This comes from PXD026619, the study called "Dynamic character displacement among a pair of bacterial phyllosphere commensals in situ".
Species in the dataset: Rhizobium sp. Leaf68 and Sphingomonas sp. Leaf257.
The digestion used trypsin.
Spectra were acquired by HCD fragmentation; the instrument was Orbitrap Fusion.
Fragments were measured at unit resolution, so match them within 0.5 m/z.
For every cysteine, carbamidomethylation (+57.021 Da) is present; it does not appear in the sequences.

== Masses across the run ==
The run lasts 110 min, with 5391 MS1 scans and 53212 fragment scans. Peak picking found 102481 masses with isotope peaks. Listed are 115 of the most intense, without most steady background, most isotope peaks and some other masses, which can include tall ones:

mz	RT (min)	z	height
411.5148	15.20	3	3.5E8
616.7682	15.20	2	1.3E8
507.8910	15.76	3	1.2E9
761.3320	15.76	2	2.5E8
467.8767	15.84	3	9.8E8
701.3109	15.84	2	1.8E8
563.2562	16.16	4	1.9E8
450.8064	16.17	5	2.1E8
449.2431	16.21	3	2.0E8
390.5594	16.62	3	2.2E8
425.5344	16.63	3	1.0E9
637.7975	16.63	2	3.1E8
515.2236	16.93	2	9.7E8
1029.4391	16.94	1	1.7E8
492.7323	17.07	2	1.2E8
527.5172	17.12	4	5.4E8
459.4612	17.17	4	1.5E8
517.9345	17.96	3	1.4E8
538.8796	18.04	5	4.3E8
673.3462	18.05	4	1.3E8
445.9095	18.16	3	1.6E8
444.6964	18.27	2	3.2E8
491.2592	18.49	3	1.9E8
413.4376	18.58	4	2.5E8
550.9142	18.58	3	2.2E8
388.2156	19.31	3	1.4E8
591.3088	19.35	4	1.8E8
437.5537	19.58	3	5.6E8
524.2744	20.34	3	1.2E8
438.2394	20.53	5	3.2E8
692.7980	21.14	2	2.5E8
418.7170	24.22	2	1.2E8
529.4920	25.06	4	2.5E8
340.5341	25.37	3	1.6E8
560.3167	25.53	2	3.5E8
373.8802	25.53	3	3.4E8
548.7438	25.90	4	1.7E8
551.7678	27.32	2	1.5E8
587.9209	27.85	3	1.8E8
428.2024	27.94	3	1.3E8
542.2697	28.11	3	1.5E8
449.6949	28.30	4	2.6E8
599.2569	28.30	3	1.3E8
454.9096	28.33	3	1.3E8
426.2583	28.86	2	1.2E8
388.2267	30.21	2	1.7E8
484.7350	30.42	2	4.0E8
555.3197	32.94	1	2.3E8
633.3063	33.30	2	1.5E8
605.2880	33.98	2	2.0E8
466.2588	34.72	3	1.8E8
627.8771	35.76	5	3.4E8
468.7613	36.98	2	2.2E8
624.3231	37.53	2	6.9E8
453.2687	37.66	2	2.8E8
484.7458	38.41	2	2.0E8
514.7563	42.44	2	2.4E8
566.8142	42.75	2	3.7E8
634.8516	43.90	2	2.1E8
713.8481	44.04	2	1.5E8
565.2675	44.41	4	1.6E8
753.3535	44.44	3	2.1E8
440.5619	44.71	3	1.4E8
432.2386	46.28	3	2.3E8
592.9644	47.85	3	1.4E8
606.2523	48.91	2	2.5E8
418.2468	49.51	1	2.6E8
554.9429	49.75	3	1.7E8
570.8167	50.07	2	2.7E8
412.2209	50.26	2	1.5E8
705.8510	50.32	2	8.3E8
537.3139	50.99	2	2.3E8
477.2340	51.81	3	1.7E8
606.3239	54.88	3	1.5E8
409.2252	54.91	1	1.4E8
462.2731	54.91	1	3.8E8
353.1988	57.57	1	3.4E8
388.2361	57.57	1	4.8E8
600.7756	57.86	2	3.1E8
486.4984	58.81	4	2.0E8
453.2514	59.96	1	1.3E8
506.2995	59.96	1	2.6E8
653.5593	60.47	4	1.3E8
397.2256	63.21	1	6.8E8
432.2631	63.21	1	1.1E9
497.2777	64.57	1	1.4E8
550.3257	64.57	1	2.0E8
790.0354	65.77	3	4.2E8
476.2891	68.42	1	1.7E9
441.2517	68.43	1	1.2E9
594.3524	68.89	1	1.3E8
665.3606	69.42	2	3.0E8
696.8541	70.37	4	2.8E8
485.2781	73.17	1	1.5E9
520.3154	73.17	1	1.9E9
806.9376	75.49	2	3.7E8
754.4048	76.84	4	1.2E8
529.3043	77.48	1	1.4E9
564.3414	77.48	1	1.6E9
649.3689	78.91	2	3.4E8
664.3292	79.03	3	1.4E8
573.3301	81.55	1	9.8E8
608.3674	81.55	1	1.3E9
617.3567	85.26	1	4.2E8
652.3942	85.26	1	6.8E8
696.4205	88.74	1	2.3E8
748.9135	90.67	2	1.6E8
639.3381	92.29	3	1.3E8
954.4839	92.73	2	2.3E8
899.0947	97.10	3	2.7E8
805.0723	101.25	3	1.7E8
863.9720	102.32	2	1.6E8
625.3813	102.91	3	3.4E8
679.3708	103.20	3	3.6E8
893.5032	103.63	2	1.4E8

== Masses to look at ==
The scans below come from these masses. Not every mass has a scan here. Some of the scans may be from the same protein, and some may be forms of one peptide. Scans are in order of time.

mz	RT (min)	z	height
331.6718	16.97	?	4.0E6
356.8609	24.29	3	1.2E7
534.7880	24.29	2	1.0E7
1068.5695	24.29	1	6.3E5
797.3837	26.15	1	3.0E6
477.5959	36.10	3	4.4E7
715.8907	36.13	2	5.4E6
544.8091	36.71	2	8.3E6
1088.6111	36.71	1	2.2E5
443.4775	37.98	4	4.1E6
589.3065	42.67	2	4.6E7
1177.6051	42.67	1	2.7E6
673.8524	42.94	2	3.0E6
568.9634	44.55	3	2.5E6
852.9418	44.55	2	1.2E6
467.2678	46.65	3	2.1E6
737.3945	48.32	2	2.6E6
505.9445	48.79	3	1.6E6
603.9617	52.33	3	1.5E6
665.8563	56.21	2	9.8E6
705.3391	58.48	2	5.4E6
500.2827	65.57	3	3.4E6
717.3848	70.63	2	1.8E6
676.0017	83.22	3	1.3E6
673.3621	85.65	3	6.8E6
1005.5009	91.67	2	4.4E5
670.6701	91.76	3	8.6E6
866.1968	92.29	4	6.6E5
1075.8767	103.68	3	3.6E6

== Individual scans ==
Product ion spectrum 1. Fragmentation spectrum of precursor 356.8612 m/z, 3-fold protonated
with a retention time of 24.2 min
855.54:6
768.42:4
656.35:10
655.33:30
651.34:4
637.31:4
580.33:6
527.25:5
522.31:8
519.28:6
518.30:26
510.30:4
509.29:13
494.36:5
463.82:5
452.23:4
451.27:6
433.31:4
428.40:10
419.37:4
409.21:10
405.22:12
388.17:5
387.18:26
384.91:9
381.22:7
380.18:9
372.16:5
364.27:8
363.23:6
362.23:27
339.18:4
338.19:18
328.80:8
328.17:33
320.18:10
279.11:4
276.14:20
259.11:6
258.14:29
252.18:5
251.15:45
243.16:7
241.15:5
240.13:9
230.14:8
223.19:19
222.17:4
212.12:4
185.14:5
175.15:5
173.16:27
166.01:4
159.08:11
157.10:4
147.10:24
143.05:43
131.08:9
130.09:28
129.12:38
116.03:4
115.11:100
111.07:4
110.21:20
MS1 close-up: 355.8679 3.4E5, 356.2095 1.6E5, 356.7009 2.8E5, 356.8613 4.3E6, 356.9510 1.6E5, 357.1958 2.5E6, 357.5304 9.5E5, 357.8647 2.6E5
Annotated peaks: a2 at 115.11 | b2 at 143.05 | y1-H2O at 129.12 | y5++ at 328.17 | y5 at 655.33 | y2-H2O at 258.14 | y3-H2O at 387.18 | y4 at 518.30 | y1 at 147.10 | y2 at 276.14 | y3 at 405.22 | y5 iso1 at 656.35 | y7++ at 428.40 | y6++ at 384.91 | y4 iso1 at 519.28 | y7 at 855.54 | y8++ at 463.82 | y5-H2O at 637.31 | y6 at 768.42
First choice: AAASIHLEEK, probability 99%
Source protein: Large ribosomal subunit protein bL25 (rplY, A0A147HRU2, Sphingomonas sanguinis)

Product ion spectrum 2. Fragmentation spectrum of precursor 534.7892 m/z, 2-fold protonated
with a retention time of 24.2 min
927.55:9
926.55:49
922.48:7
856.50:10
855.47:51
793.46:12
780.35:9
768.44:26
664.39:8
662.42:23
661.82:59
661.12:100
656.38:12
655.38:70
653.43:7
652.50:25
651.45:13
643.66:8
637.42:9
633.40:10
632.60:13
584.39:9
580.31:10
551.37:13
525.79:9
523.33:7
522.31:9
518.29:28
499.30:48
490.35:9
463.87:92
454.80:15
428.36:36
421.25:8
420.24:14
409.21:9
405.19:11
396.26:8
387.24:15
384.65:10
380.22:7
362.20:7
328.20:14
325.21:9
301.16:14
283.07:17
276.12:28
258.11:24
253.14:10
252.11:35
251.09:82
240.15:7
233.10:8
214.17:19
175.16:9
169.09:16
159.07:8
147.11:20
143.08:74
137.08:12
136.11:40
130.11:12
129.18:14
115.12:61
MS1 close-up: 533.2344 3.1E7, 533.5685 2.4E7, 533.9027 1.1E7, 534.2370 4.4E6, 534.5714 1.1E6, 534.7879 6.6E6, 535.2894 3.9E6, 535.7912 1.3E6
Same neutral mass as scan 1, in a different charge state and at about the same time. Recurring here: scan 1's y3, y4, y5, y5++, y6, y7, y7++ and y8++.
Annotated peaks: y8++ at 463.87 | b2 at 143.08 | y5 at 655.38 | a2 at 115.12 | y7 at 855.47 | y8 at 926.55 | y9++ at 499.30 | y7++ at 428.36 | y4 at 518.29 | y2 at 276.12 | y6 at 768.44 | y2-H2O at 258.11 | y1 at 147.11 | b3 at 214.17 | b4-H2O at 283.07 | y3-H2O at 387.24 | y5++ at 328.20 | b4 at 301.16 | y1-H2O at 129.18 | b6 at 551.37 | y5 iso1 at 656.38 | b8 at 793.46 | y3 at 405.19 | y7 iso1 at 856.50 | y8 iso1 at 927.55 | prec-H2O++ at 525.79 | b5-H2O at 396.26 | b7 at 664.39 | b9 at 922.48
First choice: AAASIHLEEK, probability 99%
Source protein: Large ribosomal subunit protein bL25 (rplY, A0A147HRU2, Sphingomonas sanguinis)

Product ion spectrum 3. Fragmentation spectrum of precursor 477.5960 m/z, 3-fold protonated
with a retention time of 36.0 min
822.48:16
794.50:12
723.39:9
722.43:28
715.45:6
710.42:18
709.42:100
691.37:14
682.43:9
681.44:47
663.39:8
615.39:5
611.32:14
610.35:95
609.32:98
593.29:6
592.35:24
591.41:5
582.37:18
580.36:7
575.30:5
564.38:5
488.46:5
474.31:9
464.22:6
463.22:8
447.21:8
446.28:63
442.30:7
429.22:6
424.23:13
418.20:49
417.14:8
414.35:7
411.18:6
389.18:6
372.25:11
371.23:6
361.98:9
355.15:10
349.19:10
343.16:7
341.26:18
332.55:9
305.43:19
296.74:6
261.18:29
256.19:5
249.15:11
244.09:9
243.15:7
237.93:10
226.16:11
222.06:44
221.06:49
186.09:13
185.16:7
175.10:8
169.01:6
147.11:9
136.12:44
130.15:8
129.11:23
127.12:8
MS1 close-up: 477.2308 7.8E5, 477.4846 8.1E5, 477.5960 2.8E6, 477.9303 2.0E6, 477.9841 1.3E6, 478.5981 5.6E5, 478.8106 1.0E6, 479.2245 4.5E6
Annotated peaks: b7 at 709.42 | y5 at 609.32 | y4 at 446.28 | imm(Y) at 136.12 | y2 at 261.18 | y6 at 722.43 | b6-H2O or y5-NH3 at 592.35 | y1-H2O at 129.11 | b7 iso1 at 710.42 | b8 at 822.48 | b7-H2O at 691.37 | b4-H2O at 424.23 | y3-NH3 at 372.25 | b7++ at 355.15 | y6++ at 361.98 | y1 at 147.11 | y6 iso1 at 723.39 | y4 iso1 at 447.21 | y2-H2O at 243.15 | b4 at 442.30 | b3 at 343.16 | b2-H2O at 169.01 | y3 at 389.18 | y3-H2O at 371.23 | y4-NH3 at 429.22 | y7++ at 411.18
First choice: EGRVPAVIYGQNK, probability 99%
Source protein: Large ribosomal subunit protein bL25 (rplY, A0A147HRU2, Sphingomonas sanguinis)

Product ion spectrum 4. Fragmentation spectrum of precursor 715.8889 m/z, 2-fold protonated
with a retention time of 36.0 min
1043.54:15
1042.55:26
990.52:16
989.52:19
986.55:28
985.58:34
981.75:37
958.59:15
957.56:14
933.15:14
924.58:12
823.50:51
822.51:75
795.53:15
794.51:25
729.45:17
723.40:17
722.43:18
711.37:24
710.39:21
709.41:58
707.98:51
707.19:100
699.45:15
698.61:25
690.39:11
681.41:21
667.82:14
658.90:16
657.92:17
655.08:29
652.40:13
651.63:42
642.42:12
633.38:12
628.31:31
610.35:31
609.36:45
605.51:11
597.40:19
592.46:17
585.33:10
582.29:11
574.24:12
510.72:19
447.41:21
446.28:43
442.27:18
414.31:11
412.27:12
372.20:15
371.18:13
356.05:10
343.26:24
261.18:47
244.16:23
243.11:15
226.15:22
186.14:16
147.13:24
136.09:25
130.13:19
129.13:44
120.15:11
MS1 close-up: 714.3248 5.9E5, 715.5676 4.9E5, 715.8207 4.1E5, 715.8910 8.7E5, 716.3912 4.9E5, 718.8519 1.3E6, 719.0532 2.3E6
Same neutral mass as scan 3, in a different charge state and at about the same time. Recurring here: scan 3's b4, b7, b8, y1, y2, y4, y5 and y6.
Annotated peaks: prec-H2O++ at 707.19 | b8 at 822.51 | b7 at 709.41 | b8 iso1 at 823.50 | y2 at 261.18 | y5 at 609.36 | y1-H2O at 129.13 | y4 at 446.28 | y12++ at 651.63 | b9 at 985.58 | b10 at 1042.55 | imm(Y) at 136.09 | a8 at 794.51 | b3 at 343.26 | y1 at 147.13 | y2-NH3 at 244.16 | b7 iso1 at 710.39 | a7 at 681.41 | y9 at 989.52 | y6 at 722.43 | b4 at 442.27 | b10 iso1 at 1043.54 | y3-NH3 at 372.20 | y2-H2O at 243.11 | a9 at 957.56 | y3-H2O at 371.18 | a4 at 414.31
First choice: EGRVPAVIYGQNK, probability 99%
Source protein: Large ribosomal subunit protein bL25 (rplY, A0A147HRU2, Sphingomonas sanguinis)

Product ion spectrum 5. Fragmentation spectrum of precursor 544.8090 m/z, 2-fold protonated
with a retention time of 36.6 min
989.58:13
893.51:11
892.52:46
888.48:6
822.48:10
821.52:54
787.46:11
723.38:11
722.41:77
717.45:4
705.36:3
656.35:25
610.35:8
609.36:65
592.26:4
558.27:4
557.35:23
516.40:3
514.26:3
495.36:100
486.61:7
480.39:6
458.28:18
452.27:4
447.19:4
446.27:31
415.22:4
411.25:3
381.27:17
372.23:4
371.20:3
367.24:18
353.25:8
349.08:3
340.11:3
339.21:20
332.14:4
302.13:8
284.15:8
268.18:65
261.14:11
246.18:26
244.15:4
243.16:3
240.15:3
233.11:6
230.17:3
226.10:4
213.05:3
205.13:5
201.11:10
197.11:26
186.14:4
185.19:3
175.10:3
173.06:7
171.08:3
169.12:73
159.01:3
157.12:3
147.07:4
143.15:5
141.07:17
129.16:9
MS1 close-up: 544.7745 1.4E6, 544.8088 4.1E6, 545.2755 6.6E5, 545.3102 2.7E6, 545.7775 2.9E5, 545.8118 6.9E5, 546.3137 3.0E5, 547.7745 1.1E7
Against scan 4, this peptide measures about 342.16 Da lighter. Shared peaks include that scan's y1, y2, y4, y5, y6 and y9. Shifted by that mass: scan 4's b7 to 367.24 (b4 here), b8 to 480.39 (b5 here).
Annotated peaks: y9++ at 495.36 | y6 at 722.41 | a2 at 169.12 | y5 at 609.36 | b3 at 268.18 | y7 at 821.52 | y8 at 892.52 | y4 at 446.27 | b2 at 197.11 | a4 at 339.21 | b4 at 367.24 | y9 at 989.58 | y8 iso1 at 893.51 | y6 iso1 at 723.38 | y2 at 261.14 | y7 iso1 at 822.48 | y1-H2O at 129.16 | y5 iso1 at 610.35 | b5 at 480.39 | y3-NH3 at 372.23 | y5-NH3 at 592.26 | y4 iso1 at 447.19 | y2-NH3 at 244.15 | y1 at 147.07 | y2-H2O at 243.16 | y3-H2O at 371.20 | y6-NH3 at 705.36 | a3 at 240.15 | y7++ at 411.25
First choice: VPAVIYGQNK, probability 99%
Source protein: Large ribosomal subunit protein bL25 (rplY, A0A147HRU2, Sphingomonas sanguinis)

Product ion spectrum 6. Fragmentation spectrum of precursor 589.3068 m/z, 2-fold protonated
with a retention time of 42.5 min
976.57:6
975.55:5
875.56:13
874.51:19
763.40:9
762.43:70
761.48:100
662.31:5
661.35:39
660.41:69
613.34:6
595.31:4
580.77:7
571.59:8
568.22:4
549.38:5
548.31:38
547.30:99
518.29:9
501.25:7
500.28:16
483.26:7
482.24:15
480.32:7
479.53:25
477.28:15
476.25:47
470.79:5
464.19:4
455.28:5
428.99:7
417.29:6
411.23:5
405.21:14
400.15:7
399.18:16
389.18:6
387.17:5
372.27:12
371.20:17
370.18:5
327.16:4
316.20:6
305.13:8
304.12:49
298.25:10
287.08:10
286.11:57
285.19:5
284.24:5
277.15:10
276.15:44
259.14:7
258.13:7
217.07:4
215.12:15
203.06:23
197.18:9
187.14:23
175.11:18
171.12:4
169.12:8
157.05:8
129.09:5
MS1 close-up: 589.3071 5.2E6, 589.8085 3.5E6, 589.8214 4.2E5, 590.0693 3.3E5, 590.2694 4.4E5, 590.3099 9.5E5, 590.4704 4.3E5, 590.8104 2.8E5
Annotated peaks: y7 at 761.48 | y5 at 547.30 | y6 at 660.41 | b3-H2O at 286.11 | b3 at 304.12 | y4 at 476.25 | y2 or a3 at 276.15 | y6 iso1 at 661.35 | y5 iso1 at 548.31 | y9-H2O++ at 479.53 | b2 at 203.06 | y8 at 874.51 | y1 or a2 at 175.11 | b5-H2O at 500.28 | b4-H2O at 399.18 | y4 iso1 at 477.28 | y3 at 405.21 | y8 iso1 at 875.56 | b5 at 518.29 | y1-H2O at 157.05 | y2-NH3 at 259.14 | b5-H2O iso1 at 501.25 | y2-H2O at 258.13 | b4 at 417.29 | a4 at 389.18 | b6-H2O at 613.34 | y3-H2O at 387.17
First choice: SDTLTLAAETR, probability 99%
Source protein: Large ribosomal subunit protein bL25 (rplY, A0A147HRU2, Sphingomonas sanguinis)

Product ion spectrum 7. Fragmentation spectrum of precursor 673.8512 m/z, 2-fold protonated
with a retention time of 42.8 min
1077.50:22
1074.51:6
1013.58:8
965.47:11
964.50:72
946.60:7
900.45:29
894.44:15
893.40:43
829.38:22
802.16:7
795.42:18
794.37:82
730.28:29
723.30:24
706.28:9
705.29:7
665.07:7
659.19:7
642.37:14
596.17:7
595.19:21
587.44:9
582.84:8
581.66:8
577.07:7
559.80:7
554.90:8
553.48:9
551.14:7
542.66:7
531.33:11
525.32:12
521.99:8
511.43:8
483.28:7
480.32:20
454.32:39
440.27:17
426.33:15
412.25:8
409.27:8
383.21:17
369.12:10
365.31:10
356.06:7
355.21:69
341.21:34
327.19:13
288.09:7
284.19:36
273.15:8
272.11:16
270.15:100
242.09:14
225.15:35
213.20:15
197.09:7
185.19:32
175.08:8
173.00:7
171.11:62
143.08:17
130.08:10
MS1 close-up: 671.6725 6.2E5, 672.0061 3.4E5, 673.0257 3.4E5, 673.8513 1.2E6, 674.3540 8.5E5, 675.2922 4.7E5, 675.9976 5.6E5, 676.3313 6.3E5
Annotated peaks: b3 at 270.15 | y7 at 794.37 | y9 at 964.50 | b2 at 171.11 | y8 at 893.40 | b5 at 454.32 | y6 at 723.30 | y10 at 1077.50 | y5 at 595.19 | y4 at 480.32 | y7 iso1 at 795.42 | a2 at 143.08 | b4 at 383.21 | y8 iso1 at 894.44 | a5 at 426.33 | a3 at 242.09 | y1-NH3 at 130.08 | b4-H2O or y3 at 365.31 | b6 at 553.48 | y6-NH3 at 706.28 | y5 iso1 at 596.17 | y6-H2O at 705.29 | prec-H2O++ at 665.07
First choice: VAVIAVAQDDM(ox)AK, probability 99%
Source protein: TlpA family protein disulfide reductase (N4G62_16905, A0ABU5LUV7, Sphingomonas sanguinis)

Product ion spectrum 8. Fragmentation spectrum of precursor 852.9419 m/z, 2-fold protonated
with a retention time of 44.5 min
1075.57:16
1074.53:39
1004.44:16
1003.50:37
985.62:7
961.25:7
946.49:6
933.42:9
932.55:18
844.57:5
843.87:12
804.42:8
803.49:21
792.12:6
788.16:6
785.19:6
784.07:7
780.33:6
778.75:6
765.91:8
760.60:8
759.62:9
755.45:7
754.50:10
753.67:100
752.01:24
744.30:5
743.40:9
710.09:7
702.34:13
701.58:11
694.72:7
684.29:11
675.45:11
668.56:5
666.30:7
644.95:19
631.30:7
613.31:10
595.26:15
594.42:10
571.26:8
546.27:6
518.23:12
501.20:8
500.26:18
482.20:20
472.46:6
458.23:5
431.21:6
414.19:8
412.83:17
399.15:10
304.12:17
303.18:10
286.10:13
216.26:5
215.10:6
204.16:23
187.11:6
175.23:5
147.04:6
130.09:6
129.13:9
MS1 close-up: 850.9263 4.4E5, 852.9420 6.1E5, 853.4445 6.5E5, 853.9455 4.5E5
Compared with scan 6, this peptide measures about 527.27 Da heavier. Shared peaks include that scan's b3 and b5. Shifted by that mass: scan 6's y3 to 932.55 (y8 here), y4 to 1003.50 (y9 here), y5 to 1074.53 (y10 here).
Annotated peaks: y10 at 1074.53 | y9 at 1003.50 | y14++ at 752.01 | y2 at 204.16 | y7 at 803.49 | y12++ at 644.95 | b5-H2O at 500.26 | y8 at 932.55 | b3 at 304.12 | y9 iso1 at 1004.44 | y10 iso1 at 1075.57 | b3-H2O at 286.10 | y6 or b7 at 702.34 | prec-H2O++ at 843.87 | b5 at 518.23 | y13++ at 701.58 | b7-H2O or y6-H2O at 684.29 | y3 at 303.18 | b6-H2O at 613.31 | y11++ at 594.42 | b4-H2O at 399.15 | y1-H2O at 129.13 | y8 iso1 at 933.42 | y7 iso1 at 804.42 | y4-NH3 at 414.19 | b6 at 631.30 | y2-NH3 at 187.11 | y4 at 431.21 | y1 at 147.04 | y5 at 546.27
First choice: SDTLTLAAETRDQVGK, probability 99%
Source protein: Large ribosomal subunit protein bL25 (rplY, A0A147HRU2, Sphingomonas sanguinis)

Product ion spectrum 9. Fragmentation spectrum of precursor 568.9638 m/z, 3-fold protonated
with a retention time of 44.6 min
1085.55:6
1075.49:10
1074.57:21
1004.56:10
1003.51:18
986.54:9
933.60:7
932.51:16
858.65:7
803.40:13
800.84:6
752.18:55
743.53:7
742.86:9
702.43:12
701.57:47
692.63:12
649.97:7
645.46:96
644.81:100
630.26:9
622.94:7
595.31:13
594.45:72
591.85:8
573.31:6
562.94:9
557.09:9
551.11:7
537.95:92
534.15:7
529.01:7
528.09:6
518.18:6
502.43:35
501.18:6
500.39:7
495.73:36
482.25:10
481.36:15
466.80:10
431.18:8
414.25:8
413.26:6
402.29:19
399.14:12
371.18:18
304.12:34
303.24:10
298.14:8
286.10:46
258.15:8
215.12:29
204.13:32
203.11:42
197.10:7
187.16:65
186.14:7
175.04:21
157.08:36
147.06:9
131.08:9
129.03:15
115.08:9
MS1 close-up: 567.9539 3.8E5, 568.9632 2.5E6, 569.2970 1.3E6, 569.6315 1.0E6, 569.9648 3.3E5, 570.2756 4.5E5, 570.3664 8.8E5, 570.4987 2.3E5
Same neutral mass as scan 8, in a different charge state and at about the same time. Shared peaks include scan 8's y4, y7, y8, y10, y11++, y12++, y13++ and y14++.
Annotated peaks: y12++ at 644.81 | y10++ at 537.95 | y11++ at 594.45 | y2-NH3 at 187.16 | y14++ at 752.18 | y13++ at 701.57 | b3-H2O at 286.10 | b2 at 203.11 | y9++ or b10++ at 502.43 | b3 at 304.12 | y2 at 204.13 | y10 at 1074.57 | a2 at 175.04 | y7++ at 402.29 | y9 or b10 at 1003.51 | y8 at 932.51 | y1-H2O at 129.03 | y7 at 803.40 | b4-H2O at 399.14 | y8++ at 466.80 | y3 at 303.24 | y10 iso1 at 1075.49 | prec-H2O+++ at 562.94 | y1 at 147.06 | y9-NH3 at 986.54 | y4 at 431.18 | y4-NH3 at 414.25 | y8 iso1 at 933.60 | y2-H2O at 186.14 | b5 at 518.18 | y4-H2O at 413.26
First choice: SDTLTLAAETRDQVGK, probability 99%
Source protein: Large ribosomal subunit protein bL25 (rplY, A0A147HRU2, Sphingomonas sanguinis)

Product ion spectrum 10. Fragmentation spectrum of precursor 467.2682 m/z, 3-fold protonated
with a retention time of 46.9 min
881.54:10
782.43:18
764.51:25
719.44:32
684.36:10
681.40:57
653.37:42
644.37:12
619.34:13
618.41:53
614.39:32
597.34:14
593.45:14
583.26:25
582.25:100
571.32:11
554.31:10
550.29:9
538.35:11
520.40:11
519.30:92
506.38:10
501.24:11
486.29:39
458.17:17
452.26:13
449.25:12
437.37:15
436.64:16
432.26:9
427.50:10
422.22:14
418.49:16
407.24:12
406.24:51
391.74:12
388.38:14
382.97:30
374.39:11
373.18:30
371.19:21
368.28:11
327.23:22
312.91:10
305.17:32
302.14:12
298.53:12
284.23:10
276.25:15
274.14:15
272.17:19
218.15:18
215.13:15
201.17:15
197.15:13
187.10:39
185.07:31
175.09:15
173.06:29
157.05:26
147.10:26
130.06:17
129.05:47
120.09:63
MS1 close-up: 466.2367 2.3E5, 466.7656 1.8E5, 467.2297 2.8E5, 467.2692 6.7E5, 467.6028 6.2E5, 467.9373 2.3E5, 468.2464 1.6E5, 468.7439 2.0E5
Annotated peaks: -
First choice: none found

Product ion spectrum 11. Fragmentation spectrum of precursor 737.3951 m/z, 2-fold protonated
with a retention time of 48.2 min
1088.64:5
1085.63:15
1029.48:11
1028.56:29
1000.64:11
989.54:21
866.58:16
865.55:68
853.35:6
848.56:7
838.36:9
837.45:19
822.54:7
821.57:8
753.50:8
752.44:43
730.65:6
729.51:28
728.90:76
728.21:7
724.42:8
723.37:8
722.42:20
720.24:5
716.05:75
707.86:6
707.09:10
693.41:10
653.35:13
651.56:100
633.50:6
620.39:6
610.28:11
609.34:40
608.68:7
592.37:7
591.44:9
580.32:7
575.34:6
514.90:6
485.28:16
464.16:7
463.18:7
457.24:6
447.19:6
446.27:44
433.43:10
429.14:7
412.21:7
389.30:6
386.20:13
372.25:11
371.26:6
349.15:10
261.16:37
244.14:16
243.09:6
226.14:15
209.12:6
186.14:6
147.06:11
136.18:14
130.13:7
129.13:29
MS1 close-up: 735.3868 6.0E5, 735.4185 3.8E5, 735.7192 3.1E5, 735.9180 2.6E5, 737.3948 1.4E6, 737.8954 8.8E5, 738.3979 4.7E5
Compared with scan 3, the neutral mass is about 43.01 Da heavier. Shared peaks include scan 3's y1, y2, y3, y4, y5 and y6. Shifted by that mass: scan 3's b3 to 386.20, b4 to 485.28, b7 to 752.44, b8 to 865.55.
Annotated peaks: y12++ at 651.56 | b8 at 865.55 | y4 at 446.27 | b7 at 752.44 | y5 at 609.34 | y2 at 261.16 | b9 at 1028.56 | y1-H2O at 129.13 | y9 at 989.54 | y6 at 722.42 | b8 iso1 at 866.58 | y2-NH3 at 244.14 | b4 at 485.28 | b10 at 1085.63 | imm(Y) at 136.18 | b3 at 386.20 | b6 at 653.35 | y1 at 147.06 | y3-NH3 at 372.25 | y5 iso1 at 610.28 | b9 iso1 at 1029.48 | b8++ at 433.43 | y7 at 821.57 | y6 iso1 at 723.37 | b7 iso1 at 753.50 | b8-NH3 at 848.56 | y3-H2O at 371.26 | y4 iso1 at 447.19 | y2-H2O at 243.09 | y3 at 389.30 | a4 at 457.24 | y10 at 1088.64
First choice: (carb)-EGRVPAVIYGQNK, probability 80%; alternatively something else, probability 20%
Source protein: Large ribosomal subunit protein bL25 (rplY, A0A147HRU2, Sphingomonas sanguinis), if the peptide is right

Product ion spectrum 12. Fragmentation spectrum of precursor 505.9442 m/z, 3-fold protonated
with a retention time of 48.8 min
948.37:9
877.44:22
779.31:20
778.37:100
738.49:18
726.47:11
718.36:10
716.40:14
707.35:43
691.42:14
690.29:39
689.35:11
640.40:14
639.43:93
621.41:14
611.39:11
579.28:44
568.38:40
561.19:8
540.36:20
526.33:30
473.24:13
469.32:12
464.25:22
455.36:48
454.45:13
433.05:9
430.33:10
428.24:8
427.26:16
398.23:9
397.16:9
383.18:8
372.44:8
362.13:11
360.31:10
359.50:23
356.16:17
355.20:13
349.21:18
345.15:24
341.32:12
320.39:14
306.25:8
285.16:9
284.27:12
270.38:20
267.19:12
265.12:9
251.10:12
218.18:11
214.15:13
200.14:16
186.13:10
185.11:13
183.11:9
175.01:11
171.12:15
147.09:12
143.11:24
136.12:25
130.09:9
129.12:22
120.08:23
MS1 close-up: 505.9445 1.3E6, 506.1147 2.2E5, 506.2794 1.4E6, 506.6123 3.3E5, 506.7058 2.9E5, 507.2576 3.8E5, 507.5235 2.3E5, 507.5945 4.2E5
Annotated peaks: y7 at 778.37 | b7 at 639.43 | b5 at 455.36 | y5 at 579.28 | y6 at 707.35 | b6 at 568.38 | y6-NH3 at 690.29 | b3++ at 143.11 | y8 at 877.44 | y1-H2O at 129.12 | y4 at 464.25 | y7 iso1 at 779.31 | y3 at 349.21 | b8 at 738.49 | b4 at 356.16 | y2-H2O at 200.14 | b7 iso1 at 640.40 | y6-NH3 iso1 at 691.42 | b7-H2O at 621.41 | b7++ at 320.39 | b3-H2O at 267.19 | y1 at 147.09 | b10++ at 469.32 | y6-H2O at 689.35 | y2 at 218.18 | y9 at 948.37 | y5-H2O at 561.19
First choice: GKVAVIAVAQDDMAK, probability 99%
Source protein: TlpA family protein disulfide reductase (N4G62_16905, A0ABU5LUV7, Sphingomonas sanguinis)

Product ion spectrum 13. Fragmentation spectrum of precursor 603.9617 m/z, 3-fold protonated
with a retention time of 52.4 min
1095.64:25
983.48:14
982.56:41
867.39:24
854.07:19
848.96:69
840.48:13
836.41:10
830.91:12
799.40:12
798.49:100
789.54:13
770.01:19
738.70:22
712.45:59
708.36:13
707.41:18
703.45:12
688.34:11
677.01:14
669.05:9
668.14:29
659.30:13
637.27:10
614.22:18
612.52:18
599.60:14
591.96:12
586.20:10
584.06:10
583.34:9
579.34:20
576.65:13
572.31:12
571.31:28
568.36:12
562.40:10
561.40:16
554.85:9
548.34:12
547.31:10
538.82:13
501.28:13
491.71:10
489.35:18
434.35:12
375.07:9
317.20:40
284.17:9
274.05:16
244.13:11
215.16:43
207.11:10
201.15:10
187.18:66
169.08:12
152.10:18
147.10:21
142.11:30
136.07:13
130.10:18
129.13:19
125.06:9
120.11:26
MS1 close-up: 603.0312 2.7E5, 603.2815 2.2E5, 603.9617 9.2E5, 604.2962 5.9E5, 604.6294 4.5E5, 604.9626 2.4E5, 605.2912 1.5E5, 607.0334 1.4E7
Annotated peaks: y14++ at 798.49 | y15++ at 848.96 | a2 at 187.18 | y12++ at 712.45 | b2 at 215.16 | y8 at 982.56 | y3 at 317.20 | imm(F) at 120.11 | y9 at 1095.64 | y7 at 867.39 | y1 at 147.10 | y5 at 579.34 | y13++ at 770.01 | y1-H2O at 129.13 | y6 at 707.41 | y8 iso1 at 983.48 | y11++ at 677.01 | y7++ at 434.35 | y9++ at 548.34 | a3 at 244.13 | b6 at 586.20 | y8++ at 491.71
First choice: LTGDAQEIDCKFDGIK, probability 99%
Source protein: Alkylphosphonate utilization protein (HKX05_14125, A0A7Y7QWF0, Sphingomonas sanguinis)

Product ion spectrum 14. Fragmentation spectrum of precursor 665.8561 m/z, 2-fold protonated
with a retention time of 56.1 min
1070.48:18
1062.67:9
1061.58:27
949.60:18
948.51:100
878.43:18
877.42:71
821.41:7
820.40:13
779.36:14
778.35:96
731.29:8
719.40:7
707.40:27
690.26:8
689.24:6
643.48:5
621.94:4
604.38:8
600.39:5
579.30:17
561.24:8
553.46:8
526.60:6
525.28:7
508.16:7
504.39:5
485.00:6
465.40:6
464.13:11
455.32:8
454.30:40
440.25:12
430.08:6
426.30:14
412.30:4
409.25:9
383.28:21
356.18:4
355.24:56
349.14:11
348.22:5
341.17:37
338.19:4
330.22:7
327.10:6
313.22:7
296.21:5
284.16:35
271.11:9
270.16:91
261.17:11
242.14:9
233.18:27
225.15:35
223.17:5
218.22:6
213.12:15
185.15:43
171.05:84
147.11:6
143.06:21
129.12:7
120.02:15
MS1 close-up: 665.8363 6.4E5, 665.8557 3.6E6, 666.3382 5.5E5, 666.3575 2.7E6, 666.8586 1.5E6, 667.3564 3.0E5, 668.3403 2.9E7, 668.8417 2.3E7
Against scan 7, the neutral mass is about 15.99 Da lighter. Recurring here: that scan's b2, b3, b4, b5 and b6. Moved by the same mass: that scan's y4 to 464.13, y5 to 579.30, y6 to 707.40, y7 to 778.35, y8 to 877.42.
Annotated peaks: y9 at 948.51 | y7 at 778.35 | b3 at 270.16 | b2 at 171.05 | y8 at 877.42 | a4 at 355.24 | b5 at 454.30 | y6 at 707.40 | y10 at 1061.58 | b4 at 383.28 | a2 at 143.06 | y9 iso1 at 949.60 | y8 iso1 at 878.43 | y5 at 579.30 | y7 iso1 at 779.36 | a5 at 426.30 | y4 at 464.13 | y3 at 349.14 | a3 at 242.14 | y10 iso1 at 1062.67 | y6-NH3 at 690.26 | b5 iso1 at 455.32 | y5-H2O at 561.24 | b6 at 553.46 | y1-H2O at 129.12 | y6-H2O at 689.24 | y2 at 218.22 | y1 at 147.11
First choice: VAVIAVAQDDMAK, probability 99%
Source protein: TlpA family protein disulfide reductase (N4G62_16905, A0ABU5LUV7, Sphingomonas sanguinis)

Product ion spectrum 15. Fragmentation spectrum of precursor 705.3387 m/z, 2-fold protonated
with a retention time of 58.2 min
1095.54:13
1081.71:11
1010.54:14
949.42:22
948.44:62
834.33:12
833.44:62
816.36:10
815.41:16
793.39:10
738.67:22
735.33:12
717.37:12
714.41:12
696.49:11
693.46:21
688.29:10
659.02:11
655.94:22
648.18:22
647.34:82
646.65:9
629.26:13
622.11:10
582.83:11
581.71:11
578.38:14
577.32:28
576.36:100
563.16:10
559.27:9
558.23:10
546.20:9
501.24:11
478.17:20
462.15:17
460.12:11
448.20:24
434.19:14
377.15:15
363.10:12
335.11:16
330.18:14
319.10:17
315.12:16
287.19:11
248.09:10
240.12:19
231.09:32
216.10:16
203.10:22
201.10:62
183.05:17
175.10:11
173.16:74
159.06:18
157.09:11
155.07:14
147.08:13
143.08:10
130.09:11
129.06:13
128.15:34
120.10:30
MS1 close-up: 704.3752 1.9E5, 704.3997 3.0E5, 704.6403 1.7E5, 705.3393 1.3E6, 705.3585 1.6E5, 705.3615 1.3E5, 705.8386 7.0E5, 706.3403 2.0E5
Annotated peaks: y6 at 576.36 | y7 at 647.34 | a2 at 173.16 | y8 at 833.44 | b2 at 201.10 | y9 at 948.44 | y2-NH3 at 231.09 | imm(F) at 120.10 | y4 at 448.20 | y9 iso1 at 949.42 | y7 iso1 at 648.18 | y13++ at 655.94 | b3-H2O at 240.12 | imm(W) at 159.06 | b5 at 462.15 | b2-H2O at 183.05 | y3 at 319.10 | b4 at 315.12 | y8-H2O at 815.41 | a5 at 434.19 | y1 at 147.08 | y10 at 1095.54 | a7 at 735.33 | a4 at 287.19 | y5-H2O at 501.24 | prec-H2O++ at 696.49 | y2 at 248.09 | y6-H2O at 558.23
First choice: VTGGFDWAGAEATK, probability 99%
Source protein: TlpA family protein disulfide reductase (N4G62_16905, A0ABU5LUV7, Sphingomonas sanguinis)

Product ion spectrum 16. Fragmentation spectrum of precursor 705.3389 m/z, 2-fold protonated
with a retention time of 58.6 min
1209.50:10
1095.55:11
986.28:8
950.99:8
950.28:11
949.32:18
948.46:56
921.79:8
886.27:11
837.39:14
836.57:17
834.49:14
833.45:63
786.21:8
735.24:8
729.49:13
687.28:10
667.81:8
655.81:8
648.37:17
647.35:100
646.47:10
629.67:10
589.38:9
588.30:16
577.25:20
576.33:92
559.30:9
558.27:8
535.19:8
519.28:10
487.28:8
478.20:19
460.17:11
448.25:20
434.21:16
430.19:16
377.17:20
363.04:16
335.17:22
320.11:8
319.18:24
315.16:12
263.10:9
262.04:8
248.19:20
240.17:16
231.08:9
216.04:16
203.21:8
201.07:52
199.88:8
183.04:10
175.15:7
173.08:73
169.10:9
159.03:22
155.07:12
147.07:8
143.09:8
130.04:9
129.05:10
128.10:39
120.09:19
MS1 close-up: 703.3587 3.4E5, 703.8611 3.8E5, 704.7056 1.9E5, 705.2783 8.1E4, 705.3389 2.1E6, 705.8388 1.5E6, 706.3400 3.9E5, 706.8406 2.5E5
Same precursor as scan 15 and at about the same time. The peaks in common include scan 15's y3, y4, y6, y7, y8, y9, y10 and y13++.
Annotated peaks: y7 at 647.35 | y6 at 576.33 | a2 at 173.08 | y8 at 833.45 | y9 at 948.46 | b2 at 201.07 | y3 at 319.18 | imm(W) at 159.03 | y4 at 448.25 | b6 at 577.25 | y2 at 248.19 | imm(F) at 120.09 | y9 iso1 at 949.32 | y7 iso1 at 648.37 | b3-H2O at 240.17 | y4-H2O at 430.19 | a5 at 434.21 | y8 iso1 at 834.49 | b4 at 315.16 | y10 at 1095.55 | y5 at 519.28 | y12 at 1209.50 | b2-H2O at 183.04 | b6-H2O or y6-NH3 at 559.30 | y6-H2O at 558.27 | y13++ at 655.81 | y1 at 147.07 | a7 at 735.24
First choice: VTGGFDWAGAEATK, probability 99%
Source protein: TlpA family protein disulfide reductase (N4G62_16905, A0ABU5LUV7, Sphingomonas sanguinis)

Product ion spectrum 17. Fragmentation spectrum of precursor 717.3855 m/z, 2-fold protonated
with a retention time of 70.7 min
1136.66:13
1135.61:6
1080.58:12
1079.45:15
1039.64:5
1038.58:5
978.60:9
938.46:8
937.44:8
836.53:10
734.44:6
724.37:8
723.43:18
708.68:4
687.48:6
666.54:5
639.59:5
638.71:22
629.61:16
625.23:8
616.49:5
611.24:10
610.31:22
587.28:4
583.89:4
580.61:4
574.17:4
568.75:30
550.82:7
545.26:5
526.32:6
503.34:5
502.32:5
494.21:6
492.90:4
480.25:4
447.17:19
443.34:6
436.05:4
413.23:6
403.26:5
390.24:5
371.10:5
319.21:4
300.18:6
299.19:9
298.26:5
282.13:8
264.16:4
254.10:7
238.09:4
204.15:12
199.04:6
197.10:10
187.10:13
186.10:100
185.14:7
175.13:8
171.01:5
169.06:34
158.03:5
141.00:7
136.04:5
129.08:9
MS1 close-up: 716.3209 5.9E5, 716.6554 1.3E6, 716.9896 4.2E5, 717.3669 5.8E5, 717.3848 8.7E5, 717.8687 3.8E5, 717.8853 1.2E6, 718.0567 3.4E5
Annotated peaks: b2 at 186.10 | b2-NH3 at 169.06 | y11++ at 568.75 | y6 at 610.31 | y5 at 447.17 | y7 at 723.43 | y2 at 204.15 | y6 iso1 at 611.24 | y8 at 836.53 | b3 at 299.19 | y1-H2O at 129.08 | y7 iso1 at 724.37 | y9 at 937.44 | b3-NH3 at 282.13 | y11 at 1135.61 | y4 at 390.24 | imm(Y) at 136.04 | y10 at 1038.58 | a2 at 158.03 | b5-NH3 at 480.25 | y3 at 319.21
First choice: ANLPTTILYGADGK, probability 99%
Source protein: TlpA family protein disulfide reductase (N4G62_16905, A0ABU5LUV7, Sphingomonas sanguinis)

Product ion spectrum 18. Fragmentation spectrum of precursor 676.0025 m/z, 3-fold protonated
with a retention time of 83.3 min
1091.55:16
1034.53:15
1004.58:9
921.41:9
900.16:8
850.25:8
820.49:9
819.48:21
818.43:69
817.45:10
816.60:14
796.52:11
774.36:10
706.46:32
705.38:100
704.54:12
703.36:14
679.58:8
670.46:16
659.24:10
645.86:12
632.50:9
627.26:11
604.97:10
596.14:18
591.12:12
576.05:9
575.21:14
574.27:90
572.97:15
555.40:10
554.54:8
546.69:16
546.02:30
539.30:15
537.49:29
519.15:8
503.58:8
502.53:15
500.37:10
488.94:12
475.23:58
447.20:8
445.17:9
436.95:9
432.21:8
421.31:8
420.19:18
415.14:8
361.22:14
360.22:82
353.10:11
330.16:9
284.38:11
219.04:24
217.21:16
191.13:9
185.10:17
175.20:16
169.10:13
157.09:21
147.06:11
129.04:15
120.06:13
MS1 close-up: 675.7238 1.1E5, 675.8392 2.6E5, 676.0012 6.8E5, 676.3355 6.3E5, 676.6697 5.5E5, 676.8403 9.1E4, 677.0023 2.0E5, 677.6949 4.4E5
Annotated peaks: y6 at 705.38 | y5 at 574.27 | y3 at 360.22 | y7 at 818.43 | y4 at 475.23 | y6 iso1 at 706.46 | y1-H2O or a2 at 157.09 | y7 iso1 at 819.48 | b2 at 185.10 | b10-H2O at 1091.55 | y1 at 175.20 | y3 iso1 at 361.22 | y5 iso1 at 575.21 | imm(F) at 120.06 | b6 at 627.26 | b10++ at 555.40 | b11++ at 604.97 | b7 at 774.36 | y9 at 1004.58 | b8 or y16++ at 921.41
First choice: ALM(ox)TGHFFTSVIMVDGQR, probability 99%
Source protein: Large ribosomal subunit protein bL25 (rplY, A0A147HRU2, Sphingomonas sanguinis)

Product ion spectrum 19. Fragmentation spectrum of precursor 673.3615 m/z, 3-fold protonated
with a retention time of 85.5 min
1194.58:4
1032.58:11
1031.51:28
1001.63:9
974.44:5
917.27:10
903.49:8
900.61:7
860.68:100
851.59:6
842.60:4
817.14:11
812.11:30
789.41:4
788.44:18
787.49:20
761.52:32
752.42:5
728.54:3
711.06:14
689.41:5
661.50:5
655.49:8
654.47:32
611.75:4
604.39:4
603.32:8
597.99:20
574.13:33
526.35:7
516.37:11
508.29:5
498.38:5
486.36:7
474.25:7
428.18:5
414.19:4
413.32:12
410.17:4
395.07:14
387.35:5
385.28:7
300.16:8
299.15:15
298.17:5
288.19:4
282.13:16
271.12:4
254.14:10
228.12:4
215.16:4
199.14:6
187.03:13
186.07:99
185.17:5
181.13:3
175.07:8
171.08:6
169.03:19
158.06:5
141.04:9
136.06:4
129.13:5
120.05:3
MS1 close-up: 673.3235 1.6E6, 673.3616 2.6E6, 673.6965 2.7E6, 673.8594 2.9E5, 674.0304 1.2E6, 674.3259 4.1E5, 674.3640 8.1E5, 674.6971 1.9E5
Against scan 17, the neutral mass is about 584.31 Da heavier. The peaks in common include that scan's b2 and b3. Moved by the same mass: that scan's y2 to 788.44 (y6 here), y3 to 903.49 (y7 here), y4 to 974.44 (y8 here), y5 to 1031.51 (y9 here), y6 to 1194.58 (y10 here).
Annotated peaks: y15++ at 860.68 | b2 at 186.07 | y15+++ at 574.13 | y11++ at 654.47 | y13++ at 761.52 | y14++ at 812.11 | y9 at 1031.51 | y10++ at 597.99 | b2-NH3 at 169.03 | y6 at 788.44 | b3-NH3 at 282.13 | b3 at 299.15 | y12++ at 711.06 | y9++ at 516.37 | y9 iso1 at 1032.58 | y16++ at 917.27 | y1 at 175.07 | y4 at 603.32 | y7 at 903.49 | y8 at 974.44 | y13-H2O++ at 752.42 | y10 at 1194.58 | a3 at 271.12 | imm(Y) at 136.06 | y6 iso1 at 789.41 | y4 iso1 at 604.39 | y2++ at 181.13
First choice: ANLPTTILYGADGKE(me)VWR, probability 65%; alternatively something else, probability 35%
Source protein: TlpA family protein disulfide reductase (N4G62_16905, A0ABU5LUV7, Sphingomonas sanguinis), if the peptide is right

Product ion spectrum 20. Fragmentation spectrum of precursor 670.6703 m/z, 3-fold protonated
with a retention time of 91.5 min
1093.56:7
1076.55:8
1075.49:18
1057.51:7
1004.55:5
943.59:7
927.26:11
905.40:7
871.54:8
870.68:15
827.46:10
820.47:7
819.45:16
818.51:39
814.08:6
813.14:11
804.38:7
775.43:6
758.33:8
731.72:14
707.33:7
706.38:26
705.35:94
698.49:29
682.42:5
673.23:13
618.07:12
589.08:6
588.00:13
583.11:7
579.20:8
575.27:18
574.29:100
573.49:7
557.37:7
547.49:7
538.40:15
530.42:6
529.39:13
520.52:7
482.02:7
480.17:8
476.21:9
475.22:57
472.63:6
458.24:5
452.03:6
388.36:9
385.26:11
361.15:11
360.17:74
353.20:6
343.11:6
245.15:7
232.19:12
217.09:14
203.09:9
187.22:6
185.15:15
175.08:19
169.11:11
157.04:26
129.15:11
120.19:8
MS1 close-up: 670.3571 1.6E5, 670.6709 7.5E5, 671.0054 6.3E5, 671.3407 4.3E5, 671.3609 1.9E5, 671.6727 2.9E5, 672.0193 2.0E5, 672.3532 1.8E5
Relative to scan 18, the neutral mass is about 16.00 Da lighter. Recurring here: scan 18's b2, y1, y3, y4, y5, y6, y7 and y9. Moved by the same mass, divided by the ion's charge: scan 18's b7 to 758.33, b10++ to 547.49.
Annotated peaks: y5 at 574.29 | y6 at 705.35 | y3 at 360.17 | y4 at 475.22 | y7 at 818.51 | a2 or y1-H2O at 157.04 | y6 iso1 at 706.38 | y1 at 175.08 | y5 iso1 at 575.27 | b10-H2O at 1075.49 | y7 iso1 at 819.45 | b2 at 185.15 | b10-H2O++ at 538.40 | b11-H2O++ at 588.00 | y3 iso1 at 361.15 | y4 iso1 at 476.21 | b10-H2O iso1 at 1076.55 | b7 at 758.33 | imm(F) at 120.19 | y5-NH3 at 557.37 | b8 at 905.40 | b10++ at 547.49 | b10 at 1093.56 | y3-NH3 at 343.11 | y6++ at 353.20 | y4-NH3 at 458.24 | y9 at 1004.55
First choice: ALMTGHFFTSVIMVDGQR, probability 99%
Source protein: Large ribosomal subunit protein bL25 (rplY, A0A147HRU2, Sphingomonas sanguinis)

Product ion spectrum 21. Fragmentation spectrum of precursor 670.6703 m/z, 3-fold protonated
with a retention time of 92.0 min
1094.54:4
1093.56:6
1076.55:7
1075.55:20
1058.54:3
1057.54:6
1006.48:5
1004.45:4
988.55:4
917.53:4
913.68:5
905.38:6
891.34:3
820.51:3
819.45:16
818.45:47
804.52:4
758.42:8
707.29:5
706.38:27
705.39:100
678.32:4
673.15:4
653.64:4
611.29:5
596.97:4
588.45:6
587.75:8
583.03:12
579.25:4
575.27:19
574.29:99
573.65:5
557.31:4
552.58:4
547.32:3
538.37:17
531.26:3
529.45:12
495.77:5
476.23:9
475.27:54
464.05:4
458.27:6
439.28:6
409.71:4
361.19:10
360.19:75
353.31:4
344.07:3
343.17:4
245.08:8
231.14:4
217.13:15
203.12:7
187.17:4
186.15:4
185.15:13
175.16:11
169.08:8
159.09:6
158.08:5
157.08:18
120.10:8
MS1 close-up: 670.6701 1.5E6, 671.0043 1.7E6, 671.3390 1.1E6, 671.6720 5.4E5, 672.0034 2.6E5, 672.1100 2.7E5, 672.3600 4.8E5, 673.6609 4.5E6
Same precursor as scan 20. Recurring here: scan 20's b10++, y1, y3, y4, y5, y6, y6++ and y7.
Annotated peaks: y6 at 705.39 | y5 at 574.29 | y3 at 360.19 | y4 at 475.27 | y7 at 818.45 | y6 iso1 at 706.38 | b10-H2O at 1075.55 | y5 iso1 at 575.27 | a2 or y1-H2O at 157.08 | b10-H2O++ at 538.37 | y7 iso1 at 819.45 | b2 at 185.15 | y1 at 175.16 | y3 iso1 at 361.19 | y4 iso1 at 476.23 | imm(F) at 120.10 | b7 at 758.42 | b10-H2O iso1 at 1076.55 | b10 at 1093.56 | b8 at 905.38 | y4-NH3 at 458.27 | b9 at 1006.48 | y16++ at 913.68 | b6 at 611.29 | y8 at 917.53 | y7++ at 409.71 | y6++ at 353.31 | y5-NH3 at 557.31 | y3-NH3 at 343.17 | b10 iso1 at 1094.54 | b11++ at 596.97 | b10++ at 547.32
First choice: ALMTGHFFTSVIMVDGQR, probability 99%
Source protein: Large ribosomal subunit protein bL25 (rplY, A0A147HRU2, Sphingomonas sanguinis)

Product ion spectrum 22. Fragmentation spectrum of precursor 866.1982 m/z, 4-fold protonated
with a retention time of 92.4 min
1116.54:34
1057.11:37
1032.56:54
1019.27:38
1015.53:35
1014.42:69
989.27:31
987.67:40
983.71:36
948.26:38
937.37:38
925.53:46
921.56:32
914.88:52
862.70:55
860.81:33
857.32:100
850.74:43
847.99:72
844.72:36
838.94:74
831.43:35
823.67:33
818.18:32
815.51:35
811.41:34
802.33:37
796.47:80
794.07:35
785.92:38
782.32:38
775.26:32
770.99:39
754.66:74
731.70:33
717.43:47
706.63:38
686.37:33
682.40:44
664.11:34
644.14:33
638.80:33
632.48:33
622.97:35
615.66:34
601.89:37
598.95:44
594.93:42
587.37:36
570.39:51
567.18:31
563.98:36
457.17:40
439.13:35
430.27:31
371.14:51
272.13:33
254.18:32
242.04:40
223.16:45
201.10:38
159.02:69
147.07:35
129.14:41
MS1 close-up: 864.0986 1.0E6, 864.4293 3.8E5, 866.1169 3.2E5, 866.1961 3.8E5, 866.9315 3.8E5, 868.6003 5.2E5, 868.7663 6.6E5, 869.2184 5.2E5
Annotated peaks: -
First choice: unknown

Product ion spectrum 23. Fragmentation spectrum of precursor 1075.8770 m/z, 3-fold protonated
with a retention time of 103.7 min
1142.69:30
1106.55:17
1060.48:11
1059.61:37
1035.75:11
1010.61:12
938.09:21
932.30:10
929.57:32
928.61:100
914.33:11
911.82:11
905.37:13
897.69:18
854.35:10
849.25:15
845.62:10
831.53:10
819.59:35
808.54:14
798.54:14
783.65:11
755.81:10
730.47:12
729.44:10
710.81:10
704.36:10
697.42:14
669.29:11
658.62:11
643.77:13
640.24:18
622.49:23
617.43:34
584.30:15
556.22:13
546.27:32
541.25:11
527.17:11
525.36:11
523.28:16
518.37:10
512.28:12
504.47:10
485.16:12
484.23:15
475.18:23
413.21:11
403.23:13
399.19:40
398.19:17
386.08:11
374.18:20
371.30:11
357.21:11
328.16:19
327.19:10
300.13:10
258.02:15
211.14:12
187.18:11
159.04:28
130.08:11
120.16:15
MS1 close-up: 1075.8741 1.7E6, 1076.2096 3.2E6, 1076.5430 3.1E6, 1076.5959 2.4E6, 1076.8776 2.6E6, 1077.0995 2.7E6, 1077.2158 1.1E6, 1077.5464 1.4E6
Annotated peaks: y9 at 928.61 | y10 at 1059.61 | y6 at 617.43 | y9 iso1 at 929.57 | y5 at 546.27 | imm(W) at 159.04 | y4 at 475.18 | b6 at 622.49 | y3 at 374.18 | b10 at 1106.55 | b5 at 523.28 | b12++ at 697.42 | y15++ at 808.54 | y7 at 730.47 | b9 at 1035.75 | b9++ at 518.37 | y8 or b8-H2O at 831.53 | b15++ at 854.35 | b15-H2O++ at 845.62
First choice: GRPVLVNLWATWCGPCVAEMPTLAATAQR, probability 99%
Source protein: TlpA family protein disulfide reductase (N4G62_16905, A0ABU5LUV7, Sphingomonas sanguinis)

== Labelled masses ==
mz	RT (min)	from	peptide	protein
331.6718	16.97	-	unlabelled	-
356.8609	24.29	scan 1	AAASIHLEEK	rplY
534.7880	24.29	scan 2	AAASIHLEEK	rplY
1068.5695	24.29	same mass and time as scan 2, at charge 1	AAASIHLEEK	rplY
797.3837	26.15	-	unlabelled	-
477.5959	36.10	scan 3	EGRVPAVIYGQNK	rplY
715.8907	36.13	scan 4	EGRVPAVIYGQNK	rplY
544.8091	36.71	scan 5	VPAVIYGQNK	rplY
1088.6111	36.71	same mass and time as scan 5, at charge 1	VPAVIYGQNK	rplY
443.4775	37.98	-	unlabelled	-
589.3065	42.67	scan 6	SDTLTLAAETR	rplY
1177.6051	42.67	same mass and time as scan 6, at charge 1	SDTLTLAAETR	rplY
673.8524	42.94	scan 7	VAVIAVAQDDM(ox)AK	TlpA family protein disulfide reductase (A0ABU5LUV7)
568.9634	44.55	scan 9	SDTLTLAAETRDQVGK	rplY
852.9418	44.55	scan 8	SDTLTLAAETRDQVGK	rplY
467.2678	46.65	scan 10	unlabelled	-
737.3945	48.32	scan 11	(carb)-EGRVPAVIYGQNK (uncertain)	rplY, if the peptide is right
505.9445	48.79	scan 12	GKVAVIAVAQDDMAK	TlpA family protein disulfide reductase (A0ABU5LUV7)
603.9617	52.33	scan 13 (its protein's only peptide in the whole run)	LTGDAQEIDCKFDGIK	Alkylphosphonate utilization protein (A0A7Y7QWF0) (rests on one peptide)
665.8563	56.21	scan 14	VAVIAVAQDDMAK	TlpA family protein disulfide reductase (A0ABU5LUV7)
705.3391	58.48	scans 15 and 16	VTGGFDWAGAEATK	TlpA family protein disulfide reductase (A0ABU5LUV7)
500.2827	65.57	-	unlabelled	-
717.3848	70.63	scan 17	ANLPTTILYGADGK	TlpA family protein disulfide reductase (A0ABU5LUV7)
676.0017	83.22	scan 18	ALM(ox)TGHFFTSVIMVDGQR	rplY
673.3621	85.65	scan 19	ANLPTTILYGADGKE(me)VWR (uncertain)	TlpA family protein disulfide reductase (A0ABU5LUV7), if the peptide is right
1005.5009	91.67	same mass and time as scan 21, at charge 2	ALMTGHFFTSVIMVDGQR	rplY
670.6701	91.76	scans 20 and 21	ALMTGHFFTSVIMVDGQR	rplY
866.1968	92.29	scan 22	unlabelled	-
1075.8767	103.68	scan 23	GRPVLVNLWATWCGPCVAEMPTLAATAQR	TlpA family protein disulfide reductase (A0ABU5LUV7)

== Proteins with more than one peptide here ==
- Scans 1, 2, 3, 4, 5, 6, 8, 9, 18, 20 and 21: 6 peptides of Large ribosomal subunit protein bL25 (rplY, A0A147HRU2, Sphingomonas sanguinis). These scans cover residues 2-17, 26-48 and 53-70 of its 207 residues. Scan 11 may belong here too.
- Scans 7, 12, 14, 15, 16, 17 and 23: 5 peptides of TlpA family protein disulfide reductase (N4G62_16905, A0ABU5LUV7, Sphingomonas sanguinis). These scans cover residues 90-118, 121-135, 164-177 and 182-195 of its 201 residues. Scan 19 may belong here too.